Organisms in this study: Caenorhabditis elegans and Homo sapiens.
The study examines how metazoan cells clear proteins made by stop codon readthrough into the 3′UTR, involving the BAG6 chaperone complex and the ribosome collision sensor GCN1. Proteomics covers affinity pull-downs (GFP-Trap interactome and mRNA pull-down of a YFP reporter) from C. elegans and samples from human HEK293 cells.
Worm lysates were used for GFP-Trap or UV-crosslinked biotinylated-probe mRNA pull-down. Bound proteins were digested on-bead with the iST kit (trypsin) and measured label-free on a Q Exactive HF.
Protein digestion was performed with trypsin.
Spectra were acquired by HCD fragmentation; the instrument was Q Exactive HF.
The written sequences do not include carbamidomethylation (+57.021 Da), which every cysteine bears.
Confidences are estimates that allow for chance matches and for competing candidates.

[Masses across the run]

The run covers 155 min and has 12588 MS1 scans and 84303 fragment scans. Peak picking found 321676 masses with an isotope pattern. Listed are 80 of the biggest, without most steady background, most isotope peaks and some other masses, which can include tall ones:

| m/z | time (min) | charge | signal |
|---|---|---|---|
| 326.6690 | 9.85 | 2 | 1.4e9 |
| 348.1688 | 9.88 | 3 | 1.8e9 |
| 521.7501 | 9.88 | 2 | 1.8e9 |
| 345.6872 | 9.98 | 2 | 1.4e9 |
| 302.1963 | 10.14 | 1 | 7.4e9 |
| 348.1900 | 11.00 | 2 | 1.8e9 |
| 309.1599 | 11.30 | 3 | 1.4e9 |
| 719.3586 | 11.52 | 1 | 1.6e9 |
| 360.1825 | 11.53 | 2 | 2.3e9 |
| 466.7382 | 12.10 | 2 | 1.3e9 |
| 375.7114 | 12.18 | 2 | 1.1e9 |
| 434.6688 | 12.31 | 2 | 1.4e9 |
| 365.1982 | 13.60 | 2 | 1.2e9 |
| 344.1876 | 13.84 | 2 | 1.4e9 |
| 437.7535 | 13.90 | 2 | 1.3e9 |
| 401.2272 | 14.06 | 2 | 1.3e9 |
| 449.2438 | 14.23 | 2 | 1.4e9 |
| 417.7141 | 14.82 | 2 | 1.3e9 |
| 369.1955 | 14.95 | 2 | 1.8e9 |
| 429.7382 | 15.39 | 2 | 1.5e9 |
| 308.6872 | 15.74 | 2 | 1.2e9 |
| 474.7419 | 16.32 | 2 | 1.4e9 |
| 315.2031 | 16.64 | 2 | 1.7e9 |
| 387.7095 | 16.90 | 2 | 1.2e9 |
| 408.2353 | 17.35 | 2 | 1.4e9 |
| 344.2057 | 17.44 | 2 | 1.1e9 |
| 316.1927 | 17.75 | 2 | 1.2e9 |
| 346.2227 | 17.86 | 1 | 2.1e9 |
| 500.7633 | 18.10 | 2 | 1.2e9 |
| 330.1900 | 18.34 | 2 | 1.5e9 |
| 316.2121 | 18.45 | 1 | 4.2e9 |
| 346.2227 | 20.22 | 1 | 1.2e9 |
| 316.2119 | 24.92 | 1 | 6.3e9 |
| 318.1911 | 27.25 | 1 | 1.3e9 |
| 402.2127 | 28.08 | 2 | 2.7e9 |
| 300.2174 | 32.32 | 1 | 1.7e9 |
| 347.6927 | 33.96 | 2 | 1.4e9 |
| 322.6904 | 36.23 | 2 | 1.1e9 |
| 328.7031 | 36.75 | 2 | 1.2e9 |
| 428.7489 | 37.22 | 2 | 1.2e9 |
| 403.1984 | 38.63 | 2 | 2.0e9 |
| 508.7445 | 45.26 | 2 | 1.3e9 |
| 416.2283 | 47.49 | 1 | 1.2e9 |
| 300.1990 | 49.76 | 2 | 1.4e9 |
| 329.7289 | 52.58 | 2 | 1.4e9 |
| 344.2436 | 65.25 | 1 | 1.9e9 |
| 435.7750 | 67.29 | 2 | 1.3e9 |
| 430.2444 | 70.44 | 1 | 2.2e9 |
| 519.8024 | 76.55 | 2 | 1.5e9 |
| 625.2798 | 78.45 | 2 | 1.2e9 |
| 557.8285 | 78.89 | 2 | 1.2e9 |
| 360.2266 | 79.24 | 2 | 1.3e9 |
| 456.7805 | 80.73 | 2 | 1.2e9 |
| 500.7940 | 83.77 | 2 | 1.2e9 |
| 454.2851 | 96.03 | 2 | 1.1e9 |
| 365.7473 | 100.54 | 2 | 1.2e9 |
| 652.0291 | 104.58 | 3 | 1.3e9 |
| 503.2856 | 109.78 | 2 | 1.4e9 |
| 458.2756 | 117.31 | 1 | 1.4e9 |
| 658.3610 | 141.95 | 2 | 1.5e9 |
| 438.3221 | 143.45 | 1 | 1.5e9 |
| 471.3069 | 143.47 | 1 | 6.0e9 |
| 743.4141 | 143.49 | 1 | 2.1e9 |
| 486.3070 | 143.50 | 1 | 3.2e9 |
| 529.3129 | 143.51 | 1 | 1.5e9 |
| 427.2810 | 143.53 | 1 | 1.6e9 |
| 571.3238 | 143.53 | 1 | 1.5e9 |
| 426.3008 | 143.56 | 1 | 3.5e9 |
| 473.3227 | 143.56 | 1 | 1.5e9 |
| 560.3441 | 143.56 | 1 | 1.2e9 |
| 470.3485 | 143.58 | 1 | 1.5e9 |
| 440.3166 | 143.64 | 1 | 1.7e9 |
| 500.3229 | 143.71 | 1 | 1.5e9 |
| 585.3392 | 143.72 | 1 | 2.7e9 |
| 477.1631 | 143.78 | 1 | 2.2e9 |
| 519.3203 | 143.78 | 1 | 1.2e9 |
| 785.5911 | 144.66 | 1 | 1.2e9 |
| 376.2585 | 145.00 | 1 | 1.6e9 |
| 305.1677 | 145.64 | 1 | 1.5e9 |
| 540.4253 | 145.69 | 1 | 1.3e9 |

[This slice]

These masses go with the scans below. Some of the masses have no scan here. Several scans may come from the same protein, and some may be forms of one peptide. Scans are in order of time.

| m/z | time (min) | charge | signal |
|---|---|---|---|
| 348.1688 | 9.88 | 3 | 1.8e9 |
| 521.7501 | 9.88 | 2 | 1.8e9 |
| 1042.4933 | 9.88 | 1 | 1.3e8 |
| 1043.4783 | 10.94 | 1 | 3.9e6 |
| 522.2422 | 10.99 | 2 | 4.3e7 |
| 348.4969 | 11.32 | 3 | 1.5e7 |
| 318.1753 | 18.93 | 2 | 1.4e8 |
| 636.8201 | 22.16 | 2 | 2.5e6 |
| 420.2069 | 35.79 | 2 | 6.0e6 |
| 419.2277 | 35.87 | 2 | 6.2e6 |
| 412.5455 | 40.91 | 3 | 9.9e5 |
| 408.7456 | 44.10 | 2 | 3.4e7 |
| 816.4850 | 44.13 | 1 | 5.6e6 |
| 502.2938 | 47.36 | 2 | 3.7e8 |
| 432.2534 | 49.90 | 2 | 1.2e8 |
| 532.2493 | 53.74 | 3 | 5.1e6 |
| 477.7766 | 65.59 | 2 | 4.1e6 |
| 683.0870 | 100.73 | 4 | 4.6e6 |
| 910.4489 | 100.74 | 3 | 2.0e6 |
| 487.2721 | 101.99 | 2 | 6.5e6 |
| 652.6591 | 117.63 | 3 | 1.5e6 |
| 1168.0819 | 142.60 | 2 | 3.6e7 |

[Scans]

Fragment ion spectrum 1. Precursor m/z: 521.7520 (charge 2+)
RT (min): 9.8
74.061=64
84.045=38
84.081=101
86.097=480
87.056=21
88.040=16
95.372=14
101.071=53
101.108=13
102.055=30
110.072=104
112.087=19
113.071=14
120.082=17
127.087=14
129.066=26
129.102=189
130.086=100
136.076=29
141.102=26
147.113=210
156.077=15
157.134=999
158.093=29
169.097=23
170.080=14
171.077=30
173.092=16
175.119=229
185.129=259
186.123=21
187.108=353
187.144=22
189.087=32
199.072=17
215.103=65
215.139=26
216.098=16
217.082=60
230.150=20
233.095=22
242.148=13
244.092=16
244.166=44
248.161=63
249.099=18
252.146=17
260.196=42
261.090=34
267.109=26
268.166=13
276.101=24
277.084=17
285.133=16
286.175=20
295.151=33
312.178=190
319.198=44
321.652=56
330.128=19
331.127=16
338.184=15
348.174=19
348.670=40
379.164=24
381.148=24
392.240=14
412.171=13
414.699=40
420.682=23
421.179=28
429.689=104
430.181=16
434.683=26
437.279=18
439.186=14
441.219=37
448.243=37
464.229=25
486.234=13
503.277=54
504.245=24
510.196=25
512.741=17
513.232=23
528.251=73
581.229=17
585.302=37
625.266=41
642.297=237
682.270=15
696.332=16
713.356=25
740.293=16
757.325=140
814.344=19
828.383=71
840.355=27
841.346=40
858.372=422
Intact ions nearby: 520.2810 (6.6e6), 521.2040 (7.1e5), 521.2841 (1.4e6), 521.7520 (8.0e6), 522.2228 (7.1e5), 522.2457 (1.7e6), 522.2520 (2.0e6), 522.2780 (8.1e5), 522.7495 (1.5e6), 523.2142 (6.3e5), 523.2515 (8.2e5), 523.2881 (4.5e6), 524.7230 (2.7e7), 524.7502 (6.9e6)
Ions assigned: 175.119 y1, 312.178 y2, 441.219 y3, 528.251 y4, 642.297 y5, 321.652 y5^2, 757.325 y6, 379.164 y6^2, 858.372 y7, 429.689 y7^2, 486.234 y8^2, 185.129 b2, 286.175 b3, 158.093 y1-NH3, 295.151 y2-NH3, 625.266 y5-NH3, 740.293 y6-NH3, 840.355 y7-H2O, 841.346 y7-NH3, 420.682 y7-H2O^2, 421.179 y7-NH3^2, 268.166 b3-H2O, 157.134 a2, 512.741 precursor-H2O^2, 513.232 precursor-NH3^2, 187.144 internal IT-CO, 189.087 internal TD-CO, 199.072 internal TD-H2O, 215.139 internal IT, 217.082 internal TD, 249.099 internal EH-H2O, 267.109 internal EH, 331.127 internal TDN, 74.061 immonium T, 84.045 immonium E-H2O, 86.097 immonium L/I, 87.056 immonium N, 88.040 immonium D, 102.055 immonium E, 110.072 immonium H, 112.087 immonium R-NH3
Interpretation: AITDNSEHR (99%)
From: Small ribosomal subunit protein uS10 (rps-20, Q8WQA8)

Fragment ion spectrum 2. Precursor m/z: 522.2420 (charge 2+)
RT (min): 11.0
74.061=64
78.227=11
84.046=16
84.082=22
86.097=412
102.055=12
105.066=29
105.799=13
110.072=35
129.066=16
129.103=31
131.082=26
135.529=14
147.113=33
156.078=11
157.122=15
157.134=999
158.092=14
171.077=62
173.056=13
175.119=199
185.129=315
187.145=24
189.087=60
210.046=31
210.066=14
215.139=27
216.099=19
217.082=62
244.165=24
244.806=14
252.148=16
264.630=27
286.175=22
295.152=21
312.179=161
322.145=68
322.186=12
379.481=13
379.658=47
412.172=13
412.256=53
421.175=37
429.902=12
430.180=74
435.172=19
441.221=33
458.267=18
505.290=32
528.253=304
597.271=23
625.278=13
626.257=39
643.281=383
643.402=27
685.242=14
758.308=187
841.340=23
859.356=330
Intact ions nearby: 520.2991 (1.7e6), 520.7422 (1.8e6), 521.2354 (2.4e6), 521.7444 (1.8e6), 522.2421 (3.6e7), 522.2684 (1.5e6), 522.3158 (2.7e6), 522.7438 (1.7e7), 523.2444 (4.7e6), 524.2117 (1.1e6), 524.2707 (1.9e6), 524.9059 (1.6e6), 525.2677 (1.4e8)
Compared with scan 1, the neutral mass is about 0.98 Da heavier. Shared peaks include scan 1's b2, b3, y1, y2, y3 and y4. Shifted by that mass, divided by the ion's charge: that scan's y5 to 643.281, y5^2 to 322.145, y6 to 758.308, y6^2 to 379.658, y7 to 859.356.
Ions assigned: 175.119 y1, 312.179 y2, 441.221 y3, 528.253 y4, 264.630 y4^2, 643.281 y5, 322.145 y5^2, 758.308 y6, 379.658 y6^2, 859.356 y7, 430.180 y7^2, 185.129 b2, 286.175 b3, 158.092 y1-NH3, 295.152 y2-NH3, 626.257 y5-NH3, 841.340 y7-H2O, 421.175 y7-H2O^2, 157.134 a2, 187.145 internal IT-CO, 189.087 internal TD-CO, 215.139 internal IT, 217.082 internal TD, 74.061 immonium T, 84.046 immonium E-H2O, 86.097 immonium L/I, 102.055 immonium E, 110.072 immonium H
Interpretation: AITDN[Deamidated]SEHR (99%)
From: Small ribosomal subunit protein uS10 (rps-20, Q8WQA8)

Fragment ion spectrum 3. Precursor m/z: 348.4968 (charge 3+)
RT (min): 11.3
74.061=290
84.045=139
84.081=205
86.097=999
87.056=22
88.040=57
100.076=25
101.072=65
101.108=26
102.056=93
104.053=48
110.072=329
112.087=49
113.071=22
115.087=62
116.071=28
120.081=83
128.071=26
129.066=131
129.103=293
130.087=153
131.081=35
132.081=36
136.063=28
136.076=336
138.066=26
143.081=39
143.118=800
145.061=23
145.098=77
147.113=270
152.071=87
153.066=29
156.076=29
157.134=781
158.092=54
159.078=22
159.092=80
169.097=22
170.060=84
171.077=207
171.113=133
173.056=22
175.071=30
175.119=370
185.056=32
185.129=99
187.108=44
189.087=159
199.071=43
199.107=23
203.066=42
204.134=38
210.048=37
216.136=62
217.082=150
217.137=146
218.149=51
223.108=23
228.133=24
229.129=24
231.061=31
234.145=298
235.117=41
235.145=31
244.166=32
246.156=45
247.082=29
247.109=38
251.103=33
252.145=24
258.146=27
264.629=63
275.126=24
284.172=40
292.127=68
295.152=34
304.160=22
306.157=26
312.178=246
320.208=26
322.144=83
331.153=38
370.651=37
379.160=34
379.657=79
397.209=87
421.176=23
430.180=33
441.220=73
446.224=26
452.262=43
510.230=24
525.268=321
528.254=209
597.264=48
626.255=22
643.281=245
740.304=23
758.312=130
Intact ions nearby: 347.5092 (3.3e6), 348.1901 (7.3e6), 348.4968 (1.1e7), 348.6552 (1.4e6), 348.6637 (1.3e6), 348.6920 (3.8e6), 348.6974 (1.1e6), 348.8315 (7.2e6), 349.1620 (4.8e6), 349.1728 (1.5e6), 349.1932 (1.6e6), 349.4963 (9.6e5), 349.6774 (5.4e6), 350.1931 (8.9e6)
Same neutral mass as scan 2, at another charge and at about the same time. The peaks in common include scan 2's y3, y4, y4^2, y5, y5^2, y6, y6^2 and y7^2.
Ions assigned: 175.119 y1, 312.178 y2, 441.220 y3, 528.254 y4, 264.629 y4^2, 643.281 y5, 322.144 y5^2, 758.312 y6, 379.657 y6^2, 430.180 y7^2, 185.129 b2, 158.092 y1-NH3, 295.152 y2-NH3, 626.255 y5-NH3, 740.304 y6-H2O, 370.651 y6-H2O^2, 421.176 y7-H2O^2, 157.134 a2, 74.061 immonium T, 84.045 immonium E-H2O, 86.097 immonium L/I, 88.040 immonium D, 102.056 immonium E, 110.072 immonium H, 112.087 immonium R-NH3
Interpretation: AITDN[Deamidated]SEHR (99%)
From: Small ribosomal subunit protein uS10 (rps-20, Q8WQA8)

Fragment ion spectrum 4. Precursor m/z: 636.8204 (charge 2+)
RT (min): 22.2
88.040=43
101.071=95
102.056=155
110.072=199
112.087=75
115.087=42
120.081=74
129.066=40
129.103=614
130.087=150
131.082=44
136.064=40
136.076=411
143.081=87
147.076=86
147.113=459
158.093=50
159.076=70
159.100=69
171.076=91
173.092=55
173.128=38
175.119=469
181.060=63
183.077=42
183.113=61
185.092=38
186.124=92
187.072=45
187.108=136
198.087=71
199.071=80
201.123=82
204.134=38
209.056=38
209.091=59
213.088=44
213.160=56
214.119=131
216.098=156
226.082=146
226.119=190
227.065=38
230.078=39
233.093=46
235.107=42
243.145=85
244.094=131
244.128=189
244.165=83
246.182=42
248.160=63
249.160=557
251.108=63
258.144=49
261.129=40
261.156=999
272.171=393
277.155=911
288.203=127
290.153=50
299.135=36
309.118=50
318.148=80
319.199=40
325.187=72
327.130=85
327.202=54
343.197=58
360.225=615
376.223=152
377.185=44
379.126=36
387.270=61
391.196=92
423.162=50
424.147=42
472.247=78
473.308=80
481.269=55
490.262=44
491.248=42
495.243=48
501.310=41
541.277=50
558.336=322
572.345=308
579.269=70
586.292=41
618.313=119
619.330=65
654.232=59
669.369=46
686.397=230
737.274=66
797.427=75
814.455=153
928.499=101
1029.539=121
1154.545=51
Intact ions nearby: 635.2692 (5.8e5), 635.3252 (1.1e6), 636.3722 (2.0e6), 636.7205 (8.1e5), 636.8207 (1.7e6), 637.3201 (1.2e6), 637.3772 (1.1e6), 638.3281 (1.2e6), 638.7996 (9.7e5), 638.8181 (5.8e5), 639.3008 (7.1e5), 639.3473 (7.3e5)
Ions assigned: 175.119 y1, 288.203 y2, 387.270 y3, 501.310 y4, 558.336 y5, 686.397 y6, 814.455 y7, 928.499 y8, 1029.539 y9, 244.094 b2, 158.093 y1-NH3, 669.369 y6-NH3, 797.427 y7-NH3, 226.082 b2-H2O, 227.065 b2-NH3, 327.130 b3-H2O, 102.056 a1, 216.098 a2, 101.071 immonium Q, 112.087 immonium R-NH3
Interpretation: ENTNQQGNVIR (99%)
From: Leucine-rich repeat flightless-interacting protein 2 (flap-1, Q8MQ17)

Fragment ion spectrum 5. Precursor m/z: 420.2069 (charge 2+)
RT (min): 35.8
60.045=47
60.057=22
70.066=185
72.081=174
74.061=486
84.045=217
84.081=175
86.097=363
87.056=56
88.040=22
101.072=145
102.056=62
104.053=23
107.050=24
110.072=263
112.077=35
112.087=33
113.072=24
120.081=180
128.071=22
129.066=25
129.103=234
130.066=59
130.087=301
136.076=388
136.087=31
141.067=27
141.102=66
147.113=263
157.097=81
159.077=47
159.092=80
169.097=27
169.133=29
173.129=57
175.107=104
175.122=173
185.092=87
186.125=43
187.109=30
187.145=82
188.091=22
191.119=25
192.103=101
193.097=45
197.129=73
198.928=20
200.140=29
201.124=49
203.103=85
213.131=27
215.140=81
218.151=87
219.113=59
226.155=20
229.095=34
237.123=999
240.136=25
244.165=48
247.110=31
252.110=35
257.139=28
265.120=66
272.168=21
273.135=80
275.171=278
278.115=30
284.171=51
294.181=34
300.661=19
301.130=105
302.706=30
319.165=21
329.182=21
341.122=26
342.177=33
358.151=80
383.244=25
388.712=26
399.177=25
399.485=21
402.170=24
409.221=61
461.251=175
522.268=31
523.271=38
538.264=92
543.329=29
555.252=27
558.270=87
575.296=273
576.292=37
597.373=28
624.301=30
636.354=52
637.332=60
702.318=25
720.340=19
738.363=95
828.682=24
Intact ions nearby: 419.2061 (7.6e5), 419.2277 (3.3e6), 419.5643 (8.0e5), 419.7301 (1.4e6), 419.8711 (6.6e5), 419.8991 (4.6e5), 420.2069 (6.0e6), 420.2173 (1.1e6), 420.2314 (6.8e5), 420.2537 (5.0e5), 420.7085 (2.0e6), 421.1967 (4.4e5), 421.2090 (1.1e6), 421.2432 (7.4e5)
Ions assigned: 147.113 y1, 218.151 y2, 275.171 y3, 461.251 y4, 575.296 y5, 738.363 y6, 265.120 b2, 129.103 y1-H2O, 130.087 y1-NH3, 200.140 y2-H2O, 201.124 y2-NH3, 558.270 y5-NH3, 247.110 b2-H2O, 74.061 a1, 237.123 a2, 101.072 internal GA-CO, 129.066 internal GA, 273.135 internal NW-CO, 278.115 internal YN, 301.130 internal NW, 358.151 internal NWG, 84.081 immonium K-NH3, 87.056 immonium N, 136.076 immonium Y, 159.092 immonium W
Interpretation: TYNWGAK (99%)
From: Ribosomal protein L37 (rpl-37.1, O62388)

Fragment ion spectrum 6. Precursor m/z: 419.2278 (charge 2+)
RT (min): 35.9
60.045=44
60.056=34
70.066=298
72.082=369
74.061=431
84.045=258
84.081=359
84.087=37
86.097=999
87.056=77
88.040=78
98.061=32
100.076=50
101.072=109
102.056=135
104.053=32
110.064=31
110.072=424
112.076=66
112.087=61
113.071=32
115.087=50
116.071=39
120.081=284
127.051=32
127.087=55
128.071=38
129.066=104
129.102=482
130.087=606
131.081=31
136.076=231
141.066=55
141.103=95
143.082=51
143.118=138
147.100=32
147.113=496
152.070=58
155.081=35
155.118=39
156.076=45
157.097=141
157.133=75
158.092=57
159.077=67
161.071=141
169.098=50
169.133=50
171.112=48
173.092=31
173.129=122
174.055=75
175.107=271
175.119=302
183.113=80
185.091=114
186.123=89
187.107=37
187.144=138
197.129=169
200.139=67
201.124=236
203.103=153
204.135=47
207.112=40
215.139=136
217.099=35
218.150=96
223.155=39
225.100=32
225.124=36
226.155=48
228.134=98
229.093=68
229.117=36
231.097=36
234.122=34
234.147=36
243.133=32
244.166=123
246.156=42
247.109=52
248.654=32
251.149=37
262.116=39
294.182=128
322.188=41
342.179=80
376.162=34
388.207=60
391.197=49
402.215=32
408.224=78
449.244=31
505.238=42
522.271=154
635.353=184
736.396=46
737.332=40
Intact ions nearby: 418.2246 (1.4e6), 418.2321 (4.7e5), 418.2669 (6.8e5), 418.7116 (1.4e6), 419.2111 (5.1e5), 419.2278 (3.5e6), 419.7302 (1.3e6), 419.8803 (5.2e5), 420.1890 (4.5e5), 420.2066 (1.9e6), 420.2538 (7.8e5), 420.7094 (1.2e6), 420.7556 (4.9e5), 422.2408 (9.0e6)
Ions assigned: 147.113 y1, 294.182 y2, 408.224 y3, 522.271 y4, 635.353 y5, 736.396 y6, 203.103 b2, 129.102 y1-H2O, 130.087 y1-NH3, 391.197 y3-NH3, 505.238 y4-NH3, 185.091 b2-H2O, 74.061 a1, 175.107 a2, 342.179 internal LNN, 376.162 internal NNF, 84.081 immonium K-NH3, 86.097 immonium L/I, 87.056 immonium N, 120.081 immonium F
Interpretation: TTLNNFK (99%)
From: RRM domain-containing protein (rnp-2, Q21322)

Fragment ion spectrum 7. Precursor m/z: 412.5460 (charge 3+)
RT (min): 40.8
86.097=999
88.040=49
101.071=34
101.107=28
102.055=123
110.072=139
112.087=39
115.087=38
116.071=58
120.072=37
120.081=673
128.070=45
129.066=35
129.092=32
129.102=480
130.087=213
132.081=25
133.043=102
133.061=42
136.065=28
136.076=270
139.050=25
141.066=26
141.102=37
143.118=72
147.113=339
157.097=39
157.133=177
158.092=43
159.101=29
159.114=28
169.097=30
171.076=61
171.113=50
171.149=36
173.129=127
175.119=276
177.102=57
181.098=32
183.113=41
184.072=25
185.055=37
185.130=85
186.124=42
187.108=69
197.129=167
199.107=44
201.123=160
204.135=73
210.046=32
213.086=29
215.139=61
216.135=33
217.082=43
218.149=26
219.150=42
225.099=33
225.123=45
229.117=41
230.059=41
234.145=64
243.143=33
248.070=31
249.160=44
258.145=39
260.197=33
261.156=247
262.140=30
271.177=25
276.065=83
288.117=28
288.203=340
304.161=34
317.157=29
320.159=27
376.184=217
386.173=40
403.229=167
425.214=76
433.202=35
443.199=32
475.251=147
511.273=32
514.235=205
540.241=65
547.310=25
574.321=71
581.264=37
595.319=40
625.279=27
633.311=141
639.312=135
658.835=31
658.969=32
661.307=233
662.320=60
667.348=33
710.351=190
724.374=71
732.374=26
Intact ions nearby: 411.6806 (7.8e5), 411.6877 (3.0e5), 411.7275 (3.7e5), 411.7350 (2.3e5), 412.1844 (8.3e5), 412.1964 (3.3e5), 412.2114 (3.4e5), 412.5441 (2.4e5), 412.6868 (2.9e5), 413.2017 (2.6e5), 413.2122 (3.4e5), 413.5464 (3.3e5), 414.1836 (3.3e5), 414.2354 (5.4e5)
Ions assigned: no assignments
Interpretation: none found

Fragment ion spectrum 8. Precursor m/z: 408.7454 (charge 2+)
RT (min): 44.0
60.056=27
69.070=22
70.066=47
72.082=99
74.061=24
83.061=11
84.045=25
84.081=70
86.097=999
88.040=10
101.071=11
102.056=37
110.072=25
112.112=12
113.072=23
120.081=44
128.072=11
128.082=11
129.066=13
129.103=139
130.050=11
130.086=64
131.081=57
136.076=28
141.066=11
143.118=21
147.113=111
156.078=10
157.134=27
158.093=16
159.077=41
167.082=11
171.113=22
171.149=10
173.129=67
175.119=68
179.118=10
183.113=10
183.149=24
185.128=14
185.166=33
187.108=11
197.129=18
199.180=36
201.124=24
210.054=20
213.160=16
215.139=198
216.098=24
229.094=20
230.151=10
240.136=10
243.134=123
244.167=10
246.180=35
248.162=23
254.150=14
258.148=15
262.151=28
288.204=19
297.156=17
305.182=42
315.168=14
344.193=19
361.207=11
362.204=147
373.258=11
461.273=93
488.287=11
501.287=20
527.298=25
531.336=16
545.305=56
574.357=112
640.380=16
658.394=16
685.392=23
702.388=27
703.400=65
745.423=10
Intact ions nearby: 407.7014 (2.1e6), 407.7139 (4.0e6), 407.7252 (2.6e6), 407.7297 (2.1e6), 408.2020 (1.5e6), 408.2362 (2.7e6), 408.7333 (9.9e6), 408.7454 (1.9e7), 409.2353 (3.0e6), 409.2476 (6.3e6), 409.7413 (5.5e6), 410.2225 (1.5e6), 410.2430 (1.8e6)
Ions assigned: 147.113 y1, 248.162 y2, 305.182 y3, 362.204 y4, 461.273 y5, 574.357 y6, 703.400 y7, 243.134 b2, 129.103 y1-H2O, 130.086 y1-NH3, 230.151 y2-H2O, 344.193 y4-H2O, 685.392 y7-H2O, 215.139 a2, 131.081 internal GT-CO, 141.066 internal GT-H2O, 159.077 internal GT, 185.166 internal IV-CO, 213.160 internal IV, 216.098 internal GGT, 315.168 internal VGGT, 72.082 immonium V, 74.061 immonium T, 84.045 immonium E-H2O, 84.081 immonium K-NH3, 86.097 immonium L/I, 102.056 immonium E
Interpretation: IEIVGGTK (99%)
From: Elongation factor Tu, mitochondrial (tufm-1, G5ECM6)

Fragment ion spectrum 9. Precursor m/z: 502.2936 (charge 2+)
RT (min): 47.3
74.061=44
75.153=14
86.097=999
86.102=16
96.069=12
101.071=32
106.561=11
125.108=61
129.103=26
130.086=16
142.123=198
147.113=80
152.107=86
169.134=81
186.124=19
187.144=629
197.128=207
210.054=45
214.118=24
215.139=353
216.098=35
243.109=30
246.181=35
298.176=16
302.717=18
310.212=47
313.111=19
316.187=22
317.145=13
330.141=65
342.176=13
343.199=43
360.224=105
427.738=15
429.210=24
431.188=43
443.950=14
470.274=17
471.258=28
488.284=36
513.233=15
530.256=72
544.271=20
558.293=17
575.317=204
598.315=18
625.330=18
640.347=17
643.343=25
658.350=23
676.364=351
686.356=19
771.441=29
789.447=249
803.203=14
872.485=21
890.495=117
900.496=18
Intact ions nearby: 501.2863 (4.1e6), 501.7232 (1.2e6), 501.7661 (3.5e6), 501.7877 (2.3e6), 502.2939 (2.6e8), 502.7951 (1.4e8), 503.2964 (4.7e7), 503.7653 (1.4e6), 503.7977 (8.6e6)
Ions assigned: 147.113 y1, 246.181 y2, 360.224 y3, 488.284 y4, 575.317 y5, 676.364 y6, 789.447 y7, 890.495 y8, 215.139 b2, 129.103 y1-H2O, 130.086 y1-NH3, 343.199 y3-NH3, 470.274 y4-H2O, 471.258 y4-NH3, 558.293 y5-NH3, 658.350 y6-H2O, 771.441 y7-H2O, 872.485 y8-H2O, 197.128 b2-H2O, 310.212 b3-H2O, 187.144 a2, 186.124 internal NV-CO, 214.118 internal NV, 216.098 internal SQ, 243.109 internal QN, 298.176 internal TLT-H2O, 316.187 internal TLT, 317.145 internal TSQ, 330.141 internal SQN, 342.176 internal QNV, 429.210 internal SQNV, 431.188 internal TSQN, 74.061 immonium T, 86.097 immonium L/I, 101.071 immonium Q
Interpretation: LTLTSQNVK (99%)
From: Small ribosomal subunit protein uS10 (rps-20, Q8WQA8)

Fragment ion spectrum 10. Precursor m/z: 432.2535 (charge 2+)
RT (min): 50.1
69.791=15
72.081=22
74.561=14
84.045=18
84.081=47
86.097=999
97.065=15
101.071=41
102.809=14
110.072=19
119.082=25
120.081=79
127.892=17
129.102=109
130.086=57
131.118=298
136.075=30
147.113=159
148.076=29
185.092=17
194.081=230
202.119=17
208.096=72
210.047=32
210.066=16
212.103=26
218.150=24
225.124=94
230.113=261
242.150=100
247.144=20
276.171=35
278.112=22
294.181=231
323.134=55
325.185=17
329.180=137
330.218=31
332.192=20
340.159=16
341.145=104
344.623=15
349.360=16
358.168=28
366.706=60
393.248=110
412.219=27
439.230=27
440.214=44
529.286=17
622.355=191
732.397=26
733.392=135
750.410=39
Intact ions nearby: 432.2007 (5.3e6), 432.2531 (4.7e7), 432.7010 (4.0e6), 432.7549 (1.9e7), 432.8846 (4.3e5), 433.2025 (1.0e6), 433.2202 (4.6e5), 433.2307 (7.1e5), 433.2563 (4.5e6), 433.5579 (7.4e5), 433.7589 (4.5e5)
Ions assigned: no assignments
Interpretation: none found

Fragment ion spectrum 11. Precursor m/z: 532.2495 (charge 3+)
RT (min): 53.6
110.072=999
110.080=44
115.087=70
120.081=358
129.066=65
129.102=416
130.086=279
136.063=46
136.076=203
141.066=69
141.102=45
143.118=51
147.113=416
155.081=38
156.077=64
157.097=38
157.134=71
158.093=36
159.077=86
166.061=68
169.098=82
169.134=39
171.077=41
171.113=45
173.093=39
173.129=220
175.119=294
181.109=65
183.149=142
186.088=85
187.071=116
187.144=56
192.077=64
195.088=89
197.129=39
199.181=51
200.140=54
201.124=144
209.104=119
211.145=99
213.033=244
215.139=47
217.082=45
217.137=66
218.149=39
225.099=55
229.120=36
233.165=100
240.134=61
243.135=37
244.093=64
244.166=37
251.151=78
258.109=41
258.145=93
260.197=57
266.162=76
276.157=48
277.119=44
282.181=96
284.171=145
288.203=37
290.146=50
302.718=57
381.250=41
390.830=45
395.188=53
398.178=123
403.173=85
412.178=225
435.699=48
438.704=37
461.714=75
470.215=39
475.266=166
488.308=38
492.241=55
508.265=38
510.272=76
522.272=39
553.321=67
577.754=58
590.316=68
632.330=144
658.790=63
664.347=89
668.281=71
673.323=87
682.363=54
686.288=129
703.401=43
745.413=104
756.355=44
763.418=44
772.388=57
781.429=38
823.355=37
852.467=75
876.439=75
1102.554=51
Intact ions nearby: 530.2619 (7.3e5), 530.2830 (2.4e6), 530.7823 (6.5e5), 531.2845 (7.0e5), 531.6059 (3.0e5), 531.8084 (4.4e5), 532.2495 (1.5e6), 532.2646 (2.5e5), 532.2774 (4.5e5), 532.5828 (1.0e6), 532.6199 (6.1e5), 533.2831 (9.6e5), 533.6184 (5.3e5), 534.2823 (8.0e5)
Ions assigned: 147.113 y1, 276.157 y2, 673.323 y5, 772.388 y6, 195.088 b2, 470.215 b4, 686.288 b6, 823.355 b7, 412.178 b7^2, 461.714 b8^2, 129.102 y1-H2O, 130.086 y1-NH3, 258.145 y2-H2O, 492.241 y4-H2O, 668.281 b6-H2O, 403.173 b7-H2O^2, 577.754 b10-H2O^2, 110.072 immonium H, 120.081 immonium F, 136.076 immonium Y
Interpretation: HGQFESHVYSFEK (99%)
From: Sigma non-opioid intracellular receptor 1 (CELE_W08F4.3, O02109)

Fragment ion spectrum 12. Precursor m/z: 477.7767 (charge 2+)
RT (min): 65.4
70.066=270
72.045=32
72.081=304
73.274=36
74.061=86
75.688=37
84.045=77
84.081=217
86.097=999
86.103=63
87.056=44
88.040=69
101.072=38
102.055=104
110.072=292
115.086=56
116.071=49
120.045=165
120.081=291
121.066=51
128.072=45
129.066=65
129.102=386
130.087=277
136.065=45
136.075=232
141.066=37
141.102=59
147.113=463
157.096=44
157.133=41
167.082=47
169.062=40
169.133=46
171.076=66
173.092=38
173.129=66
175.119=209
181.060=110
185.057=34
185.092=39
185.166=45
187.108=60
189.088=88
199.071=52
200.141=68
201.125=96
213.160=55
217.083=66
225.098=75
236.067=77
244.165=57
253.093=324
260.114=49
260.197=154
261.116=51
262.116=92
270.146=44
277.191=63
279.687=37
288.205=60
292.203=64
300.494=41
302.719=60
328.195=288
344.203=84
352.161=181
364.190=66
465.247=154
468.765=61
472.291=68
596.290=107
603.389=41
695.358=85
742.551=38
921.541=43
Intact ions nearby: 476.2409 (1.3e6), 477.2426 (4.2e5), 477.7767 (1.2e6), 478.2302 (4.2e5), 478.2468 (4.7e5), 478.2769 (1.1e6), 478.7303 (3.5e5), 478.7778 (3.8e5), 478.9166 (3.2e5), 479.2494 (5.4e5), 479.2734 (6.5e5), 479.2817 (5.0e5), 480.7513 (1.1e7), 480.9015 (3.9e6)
Ions assigned: 147.113 y1, 260.197 y2, 603.389 y5, 253.093 b2, 352.161 b3, 465.247 b4, 596.290 b5, 695.358 b6, 129.102 y1-H2O, 130.087 y1-NH3, 88.040 a1, 225.098 a2, 468.765 precursor-H2O^2, 185.166 internal VI-CO, 213.160 internal VI, 344.203 internal VIM, 72.081 immonium V, 84.081 immonium K-NH3, 86.097 immonium L/I, 110.072 immonium H
Interpretation: DHVIMVIK (99%)
From: Dynein light chain roadblock (dyrb-1, Q22752)

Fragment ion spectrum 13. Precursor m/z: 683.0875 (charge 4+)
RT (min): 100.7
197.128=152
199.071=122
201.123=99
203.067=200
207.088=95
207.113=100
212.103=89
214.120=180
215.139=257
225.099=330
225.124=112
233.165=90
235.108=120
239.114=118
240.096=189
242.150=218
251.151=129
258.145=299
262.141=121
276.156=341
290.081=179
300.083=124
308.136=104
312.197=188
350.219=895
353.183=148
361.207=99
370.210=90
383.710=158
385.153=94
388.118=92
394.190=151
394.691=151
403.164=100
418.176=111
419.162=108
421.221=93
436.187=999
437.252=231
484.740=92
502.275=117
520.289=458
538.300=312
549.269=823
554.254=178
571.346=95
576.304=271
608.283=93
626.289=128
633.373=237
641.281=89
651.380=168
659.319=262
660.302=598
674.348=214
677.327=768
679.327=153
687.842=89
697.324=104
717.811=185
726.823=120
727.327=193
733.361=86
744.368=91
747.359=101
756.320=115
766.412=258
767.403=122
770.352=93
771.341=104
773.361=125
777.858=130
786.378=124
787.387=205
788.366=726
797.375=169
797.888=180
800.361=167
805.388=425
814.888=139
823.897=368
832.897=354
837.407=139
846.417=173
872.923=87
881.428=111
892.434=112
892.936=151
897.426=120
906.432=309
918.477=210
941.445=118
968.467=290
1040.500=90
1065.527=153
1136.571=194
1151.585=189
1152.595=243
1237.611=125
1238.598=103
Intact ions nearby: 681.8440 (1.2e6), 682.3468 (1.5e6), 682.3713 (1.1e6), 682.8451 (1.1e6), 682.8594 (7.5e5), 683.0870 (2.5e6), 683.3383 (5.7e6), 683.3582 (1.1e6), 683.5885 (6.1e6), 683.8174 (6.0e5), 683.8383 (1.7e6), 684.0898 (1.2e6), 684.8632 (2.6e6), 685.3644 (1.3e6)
Ions assigned: 276.156 y2, 436.187 y3, 549.269 y4, 677.327 y5, 805.388 y6, 918.477 y7, 1065.527 y8, 1136.571 y9, 1237.611 y10, 687.842 y11^2, 881.428 y15^2, 626.289 y16^3, 350.219 b3, 437.252 b4, 538.300 b5, 651.380 b6, 766.412 b7, 383.710 b7^2, 968.467 b9, 484.740 b9^2, 797.375 b15^2, 832.897 b16^2, 906.432 b17^2, 258.145 y2-H2O, 418.176 y3-H2O, 419.162 y3-NH3, 659.319 y5-H2O, 660.302 y5-NH3, 787.387 y6-H2O, 788.366 y6-NH3, 394.190 y6-H2O^2, 394.691 y6-NH3^2, 679.327 y11-NH3^2, 786.378 y13-H2O^2, 837.407 y14-NH3^2, 872.923 y15-NH3^2, 520.289 b5-H2O, 633.373 b6-H2O, 823.897 b16-H2O^2, 897.426 b17-H2O^2, 197.128 internal TI-H2O, 203.067 internal DS, 207.088 internal HS-H2O, 215.139 internal TI, 225.099 internal HS, 239.114 internal HT, 242.150 internal LQ, 251.151 internal IH, 290.081 internal CE, 370.210 internal LQQ, 385.153 internal LCE-H2O, 403.164 internal LCE
Interpretation: VIHSTIDSDATQSHTAFLQQLCEK (99%)
From: Dynein light chain roadblock (dyrb-1, Q22752)

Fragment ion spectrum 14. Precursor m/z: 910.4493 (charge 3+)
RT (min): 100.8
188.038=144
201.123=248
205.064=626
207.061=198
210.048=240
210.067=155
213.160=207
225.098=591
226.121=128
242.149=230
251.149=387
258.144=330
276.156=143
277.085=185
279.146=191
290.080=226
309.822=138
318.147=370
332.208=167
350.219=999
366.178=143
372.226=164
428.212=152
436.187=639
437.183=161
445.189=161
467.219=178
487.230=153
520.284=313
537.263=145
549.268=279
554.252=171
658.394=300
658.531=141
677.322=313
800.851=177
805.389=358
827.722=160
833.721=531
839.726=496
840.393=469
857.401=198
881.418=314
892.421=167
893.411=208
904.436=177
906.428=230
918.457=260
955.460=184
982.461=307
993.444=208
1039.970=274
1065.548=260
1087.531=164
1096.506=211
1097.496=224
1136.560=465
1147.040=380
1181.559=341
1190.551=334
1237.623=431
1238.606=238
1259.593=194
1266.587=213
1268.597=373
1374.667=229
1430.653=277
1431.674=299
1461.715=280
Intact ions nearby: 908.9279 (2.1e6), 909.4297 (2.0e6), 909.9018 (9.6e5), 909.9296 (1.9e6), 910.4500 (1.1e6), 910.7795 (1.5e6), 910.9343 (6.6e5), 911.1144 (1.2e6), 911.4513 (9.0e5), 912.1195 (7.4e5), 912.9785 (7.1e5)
Same neutral mass as scan 13, in a different charge state and at about the same time. Shared peaks include that scan's y4, y5, y6, y7, y8, y9, y10 and y15^2.
Ions assigned: 276.156 y2, 436.187 y3, 549.268 y4, 677.322 y5, 805.389 y6, 918.457 y7, 1065.548 y8, 1136.560 y9, 1237.623 y10, 1374.667 y11, 1461.715 y12, 881.418 y15^2, 982.461 y17^2, 1039.970 y18^2, 1096.506 y19^2, 1147.040 y20^2, 1190.551 y21^2, 839.726 y22^3, 213.160 b2, 350.219 b3, 1268.597 b12, 906.428 b17^2, 258.144 y2-H2O, 1087.531 y19-H2O^2, 1181.559 y21-H2O^2, 332.208 b3-H2O, 520.284 b5-H2O, 904.436 precursor-H2O^3, 225.098 internal HS, 242.149 internal LQ, 251.149 internal IH, 290.080 internal CE
Interpretation: VIHSTIDSDATQSHTAFLQQLCEK (99%)
From: Dynein light chain roadblock (dyrb-1, Q22752)

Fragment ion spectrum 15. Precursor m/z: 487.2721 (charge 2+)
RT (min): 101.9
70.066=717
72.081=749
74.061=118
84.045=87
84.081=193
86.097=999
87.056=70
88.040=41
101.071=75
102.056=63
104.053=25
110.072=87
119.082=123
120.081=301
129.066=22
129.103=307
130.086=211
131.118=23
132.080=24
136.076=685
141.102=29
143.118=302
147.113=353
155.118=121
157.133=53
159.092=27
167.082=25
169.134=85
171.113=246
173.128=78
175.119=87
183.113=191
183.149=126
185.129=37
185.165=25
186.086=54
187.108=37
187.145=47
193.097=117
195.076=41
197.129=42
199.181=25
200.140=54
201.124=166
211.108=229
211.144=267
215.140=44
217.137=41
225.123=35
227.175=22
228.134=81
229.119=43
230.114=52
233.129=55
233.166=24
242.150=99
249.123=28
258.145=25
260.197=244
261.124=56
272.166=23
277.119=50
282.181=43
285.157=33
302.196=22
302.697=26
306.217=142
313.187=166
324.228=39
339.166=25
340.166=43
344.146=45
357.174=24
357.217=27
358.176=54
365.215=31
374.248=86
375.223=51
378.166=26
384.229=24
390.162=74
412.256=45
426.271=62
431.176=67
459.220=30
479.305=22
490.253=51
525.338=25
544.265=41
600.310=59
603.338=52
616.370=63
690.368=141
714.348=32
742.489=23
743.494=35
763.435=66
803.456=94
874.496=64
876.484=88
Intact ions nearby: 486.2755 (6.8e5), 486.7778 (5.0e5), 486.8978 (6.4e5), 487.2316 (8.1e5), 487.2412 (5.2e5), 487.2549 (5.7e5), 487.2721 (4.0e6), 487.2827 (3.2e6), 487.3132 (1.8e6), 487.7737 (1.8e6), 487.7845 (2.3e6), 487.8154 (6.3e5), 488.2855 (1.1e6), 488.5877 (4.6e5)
Ions assigned: no assignments
Interpretation: no reliable match
Seems to contain ions of: VALSIDDLK, charge 2, m/z 487.28; its peaks: 147.113 y1, 171.113 b2, 260.197 y2, 375.223 y3, 490.253 y4, 603.338 y5, 690.368 y6, 803.456 y7

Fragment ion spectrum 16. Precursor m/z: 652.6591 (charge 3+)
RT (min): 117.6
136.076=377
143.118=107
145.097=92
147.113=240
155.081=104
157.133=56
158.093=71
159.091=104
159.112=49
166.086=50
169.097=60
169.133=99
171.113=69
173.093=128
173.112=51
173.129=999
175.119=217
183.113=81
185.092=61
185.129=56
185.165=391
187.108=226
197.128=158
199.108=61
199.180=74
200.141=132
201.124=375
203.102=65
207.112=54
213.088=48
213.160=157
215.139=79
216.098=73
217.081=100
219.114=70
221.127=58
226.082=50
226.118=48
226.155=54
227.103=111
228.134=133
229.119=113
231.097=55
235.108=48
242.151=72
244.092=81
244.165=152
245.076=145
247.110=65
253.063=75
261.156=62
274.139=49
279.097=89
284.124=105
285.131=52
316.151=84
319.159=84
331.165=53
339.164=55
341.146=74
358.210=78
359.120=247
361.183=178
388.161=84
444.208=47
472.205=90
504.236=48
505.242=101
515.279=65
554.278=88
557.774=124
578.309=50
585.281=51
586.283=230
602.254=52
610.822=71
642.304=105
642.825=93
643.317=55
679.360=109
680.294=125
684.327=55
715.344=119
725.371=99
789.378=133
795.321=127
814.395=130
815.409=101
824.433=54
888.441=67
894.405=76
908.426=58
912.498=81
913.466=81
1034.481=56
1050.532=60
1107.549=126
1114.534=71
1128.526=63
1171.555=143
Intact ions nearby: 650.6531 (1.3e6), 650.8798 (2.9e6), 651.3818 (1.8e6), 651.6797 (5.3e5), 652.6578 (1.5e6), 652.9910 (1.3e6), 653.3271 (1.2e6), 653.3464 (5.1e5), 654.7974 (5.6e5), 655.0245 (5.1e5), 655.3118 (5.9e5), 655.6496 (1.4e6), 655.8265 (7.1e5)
Ions assigned: 147.113 y1, 244.165 y2, 358.210 y3, 505.242 y4, 642.304 y5, 789.378 y6, 888.441 y7, 1114.534 y9, 557.774 y9^2, 1171.555 y10, 586.283 y10^2, 642.825 y11^2, 201.124 b2, 316.151 b3, 226.155 y2-H2O, 578.309 y5-CH4SO, 725.371 y6-CH4SO, 1050.532 y9-CH4SO, 610.822 y11-CH4SO^2, 183.113 b2-H2O, 173.129 a2, 284.124 internal GPE, 359.120 internal DEN, 472.205 internal LDEN
Interpretation: SLDENLLGPEVFHM[Oxidation]NPK (99%)
From: Calponin-homology (CH) domain-containing protein (cpt-2, G5ECS9)

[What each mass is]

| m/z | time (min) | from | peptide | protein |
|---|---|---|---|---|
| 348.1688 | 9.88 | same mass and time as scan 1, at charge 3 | AITDNSEHR | rps-20 |
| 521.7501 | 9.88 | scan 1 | AITDNSEHR | rps-20 |
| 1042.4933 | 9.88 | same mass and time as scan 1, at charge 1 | AITDNSEHR | rps-20 |
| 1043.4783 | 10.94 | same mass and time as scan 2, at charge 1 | AITDN[Deamidated]SEHR | rps-20 |
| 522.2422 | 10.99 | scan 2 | AITDN[Deamidated]SEHR | rps-20 |
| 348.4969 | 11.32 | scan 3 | AITDN[Deamidated]SEHR | rps-20 |
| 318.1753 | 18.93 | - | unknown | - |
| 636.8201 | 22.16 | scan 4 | ENTNQQGNVIR | flap-1 |
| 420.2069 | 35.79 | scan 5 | TYNWGAK | rpl-37.1 |
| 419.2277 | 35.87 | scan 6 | TTLNNFK | rnp-2 |
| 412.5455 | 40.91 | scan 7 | unknown | - |
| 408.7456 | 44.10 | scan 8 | IEIVGGTK | tufm-1 |
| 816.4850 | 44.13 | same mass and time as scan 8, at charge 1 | IEIVGGTK | tufm-1 |
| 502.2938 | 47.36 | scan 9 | LTLTSQNVK | rps-20 |
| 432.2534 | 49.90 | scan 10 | unknown | - |
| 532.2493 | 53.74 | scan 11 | HGQFESHVYSFEK | Sigma non-opioid intracellular receptor 1 (O02109) |
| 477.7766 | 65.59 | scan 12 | DHVIMVIK | dyrb-1 |
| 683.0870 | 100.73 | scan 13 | VIHSTIDSDATQSHTAFLQQLCEK | dyrb-1 |
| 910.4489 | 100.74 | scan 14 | VIHSTIDSDATQSHTAFLQQLCEK | dyrb-1 |
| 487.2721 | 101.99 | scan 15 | unknown | - |
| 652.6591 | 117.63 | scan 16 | SLDENLLGPEVFHM[Oxidation]NPK | cpt-2 |
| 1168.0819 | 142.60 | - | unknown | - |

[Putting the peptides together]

- Scans 1, 2, 3 and 9: 2 peptides of Small ribosomal subunit protein uS10 (rps-20, Q8WQA8). These scans cover residues 10-18 and 21-29 of its 117 residues.
- Scans 12, 13 and 14: 2 peptides of Dynein light chain roadblock (dyrb-1, Q22752). These scans cover residues 29-52 and 85-92 of its 95 residues.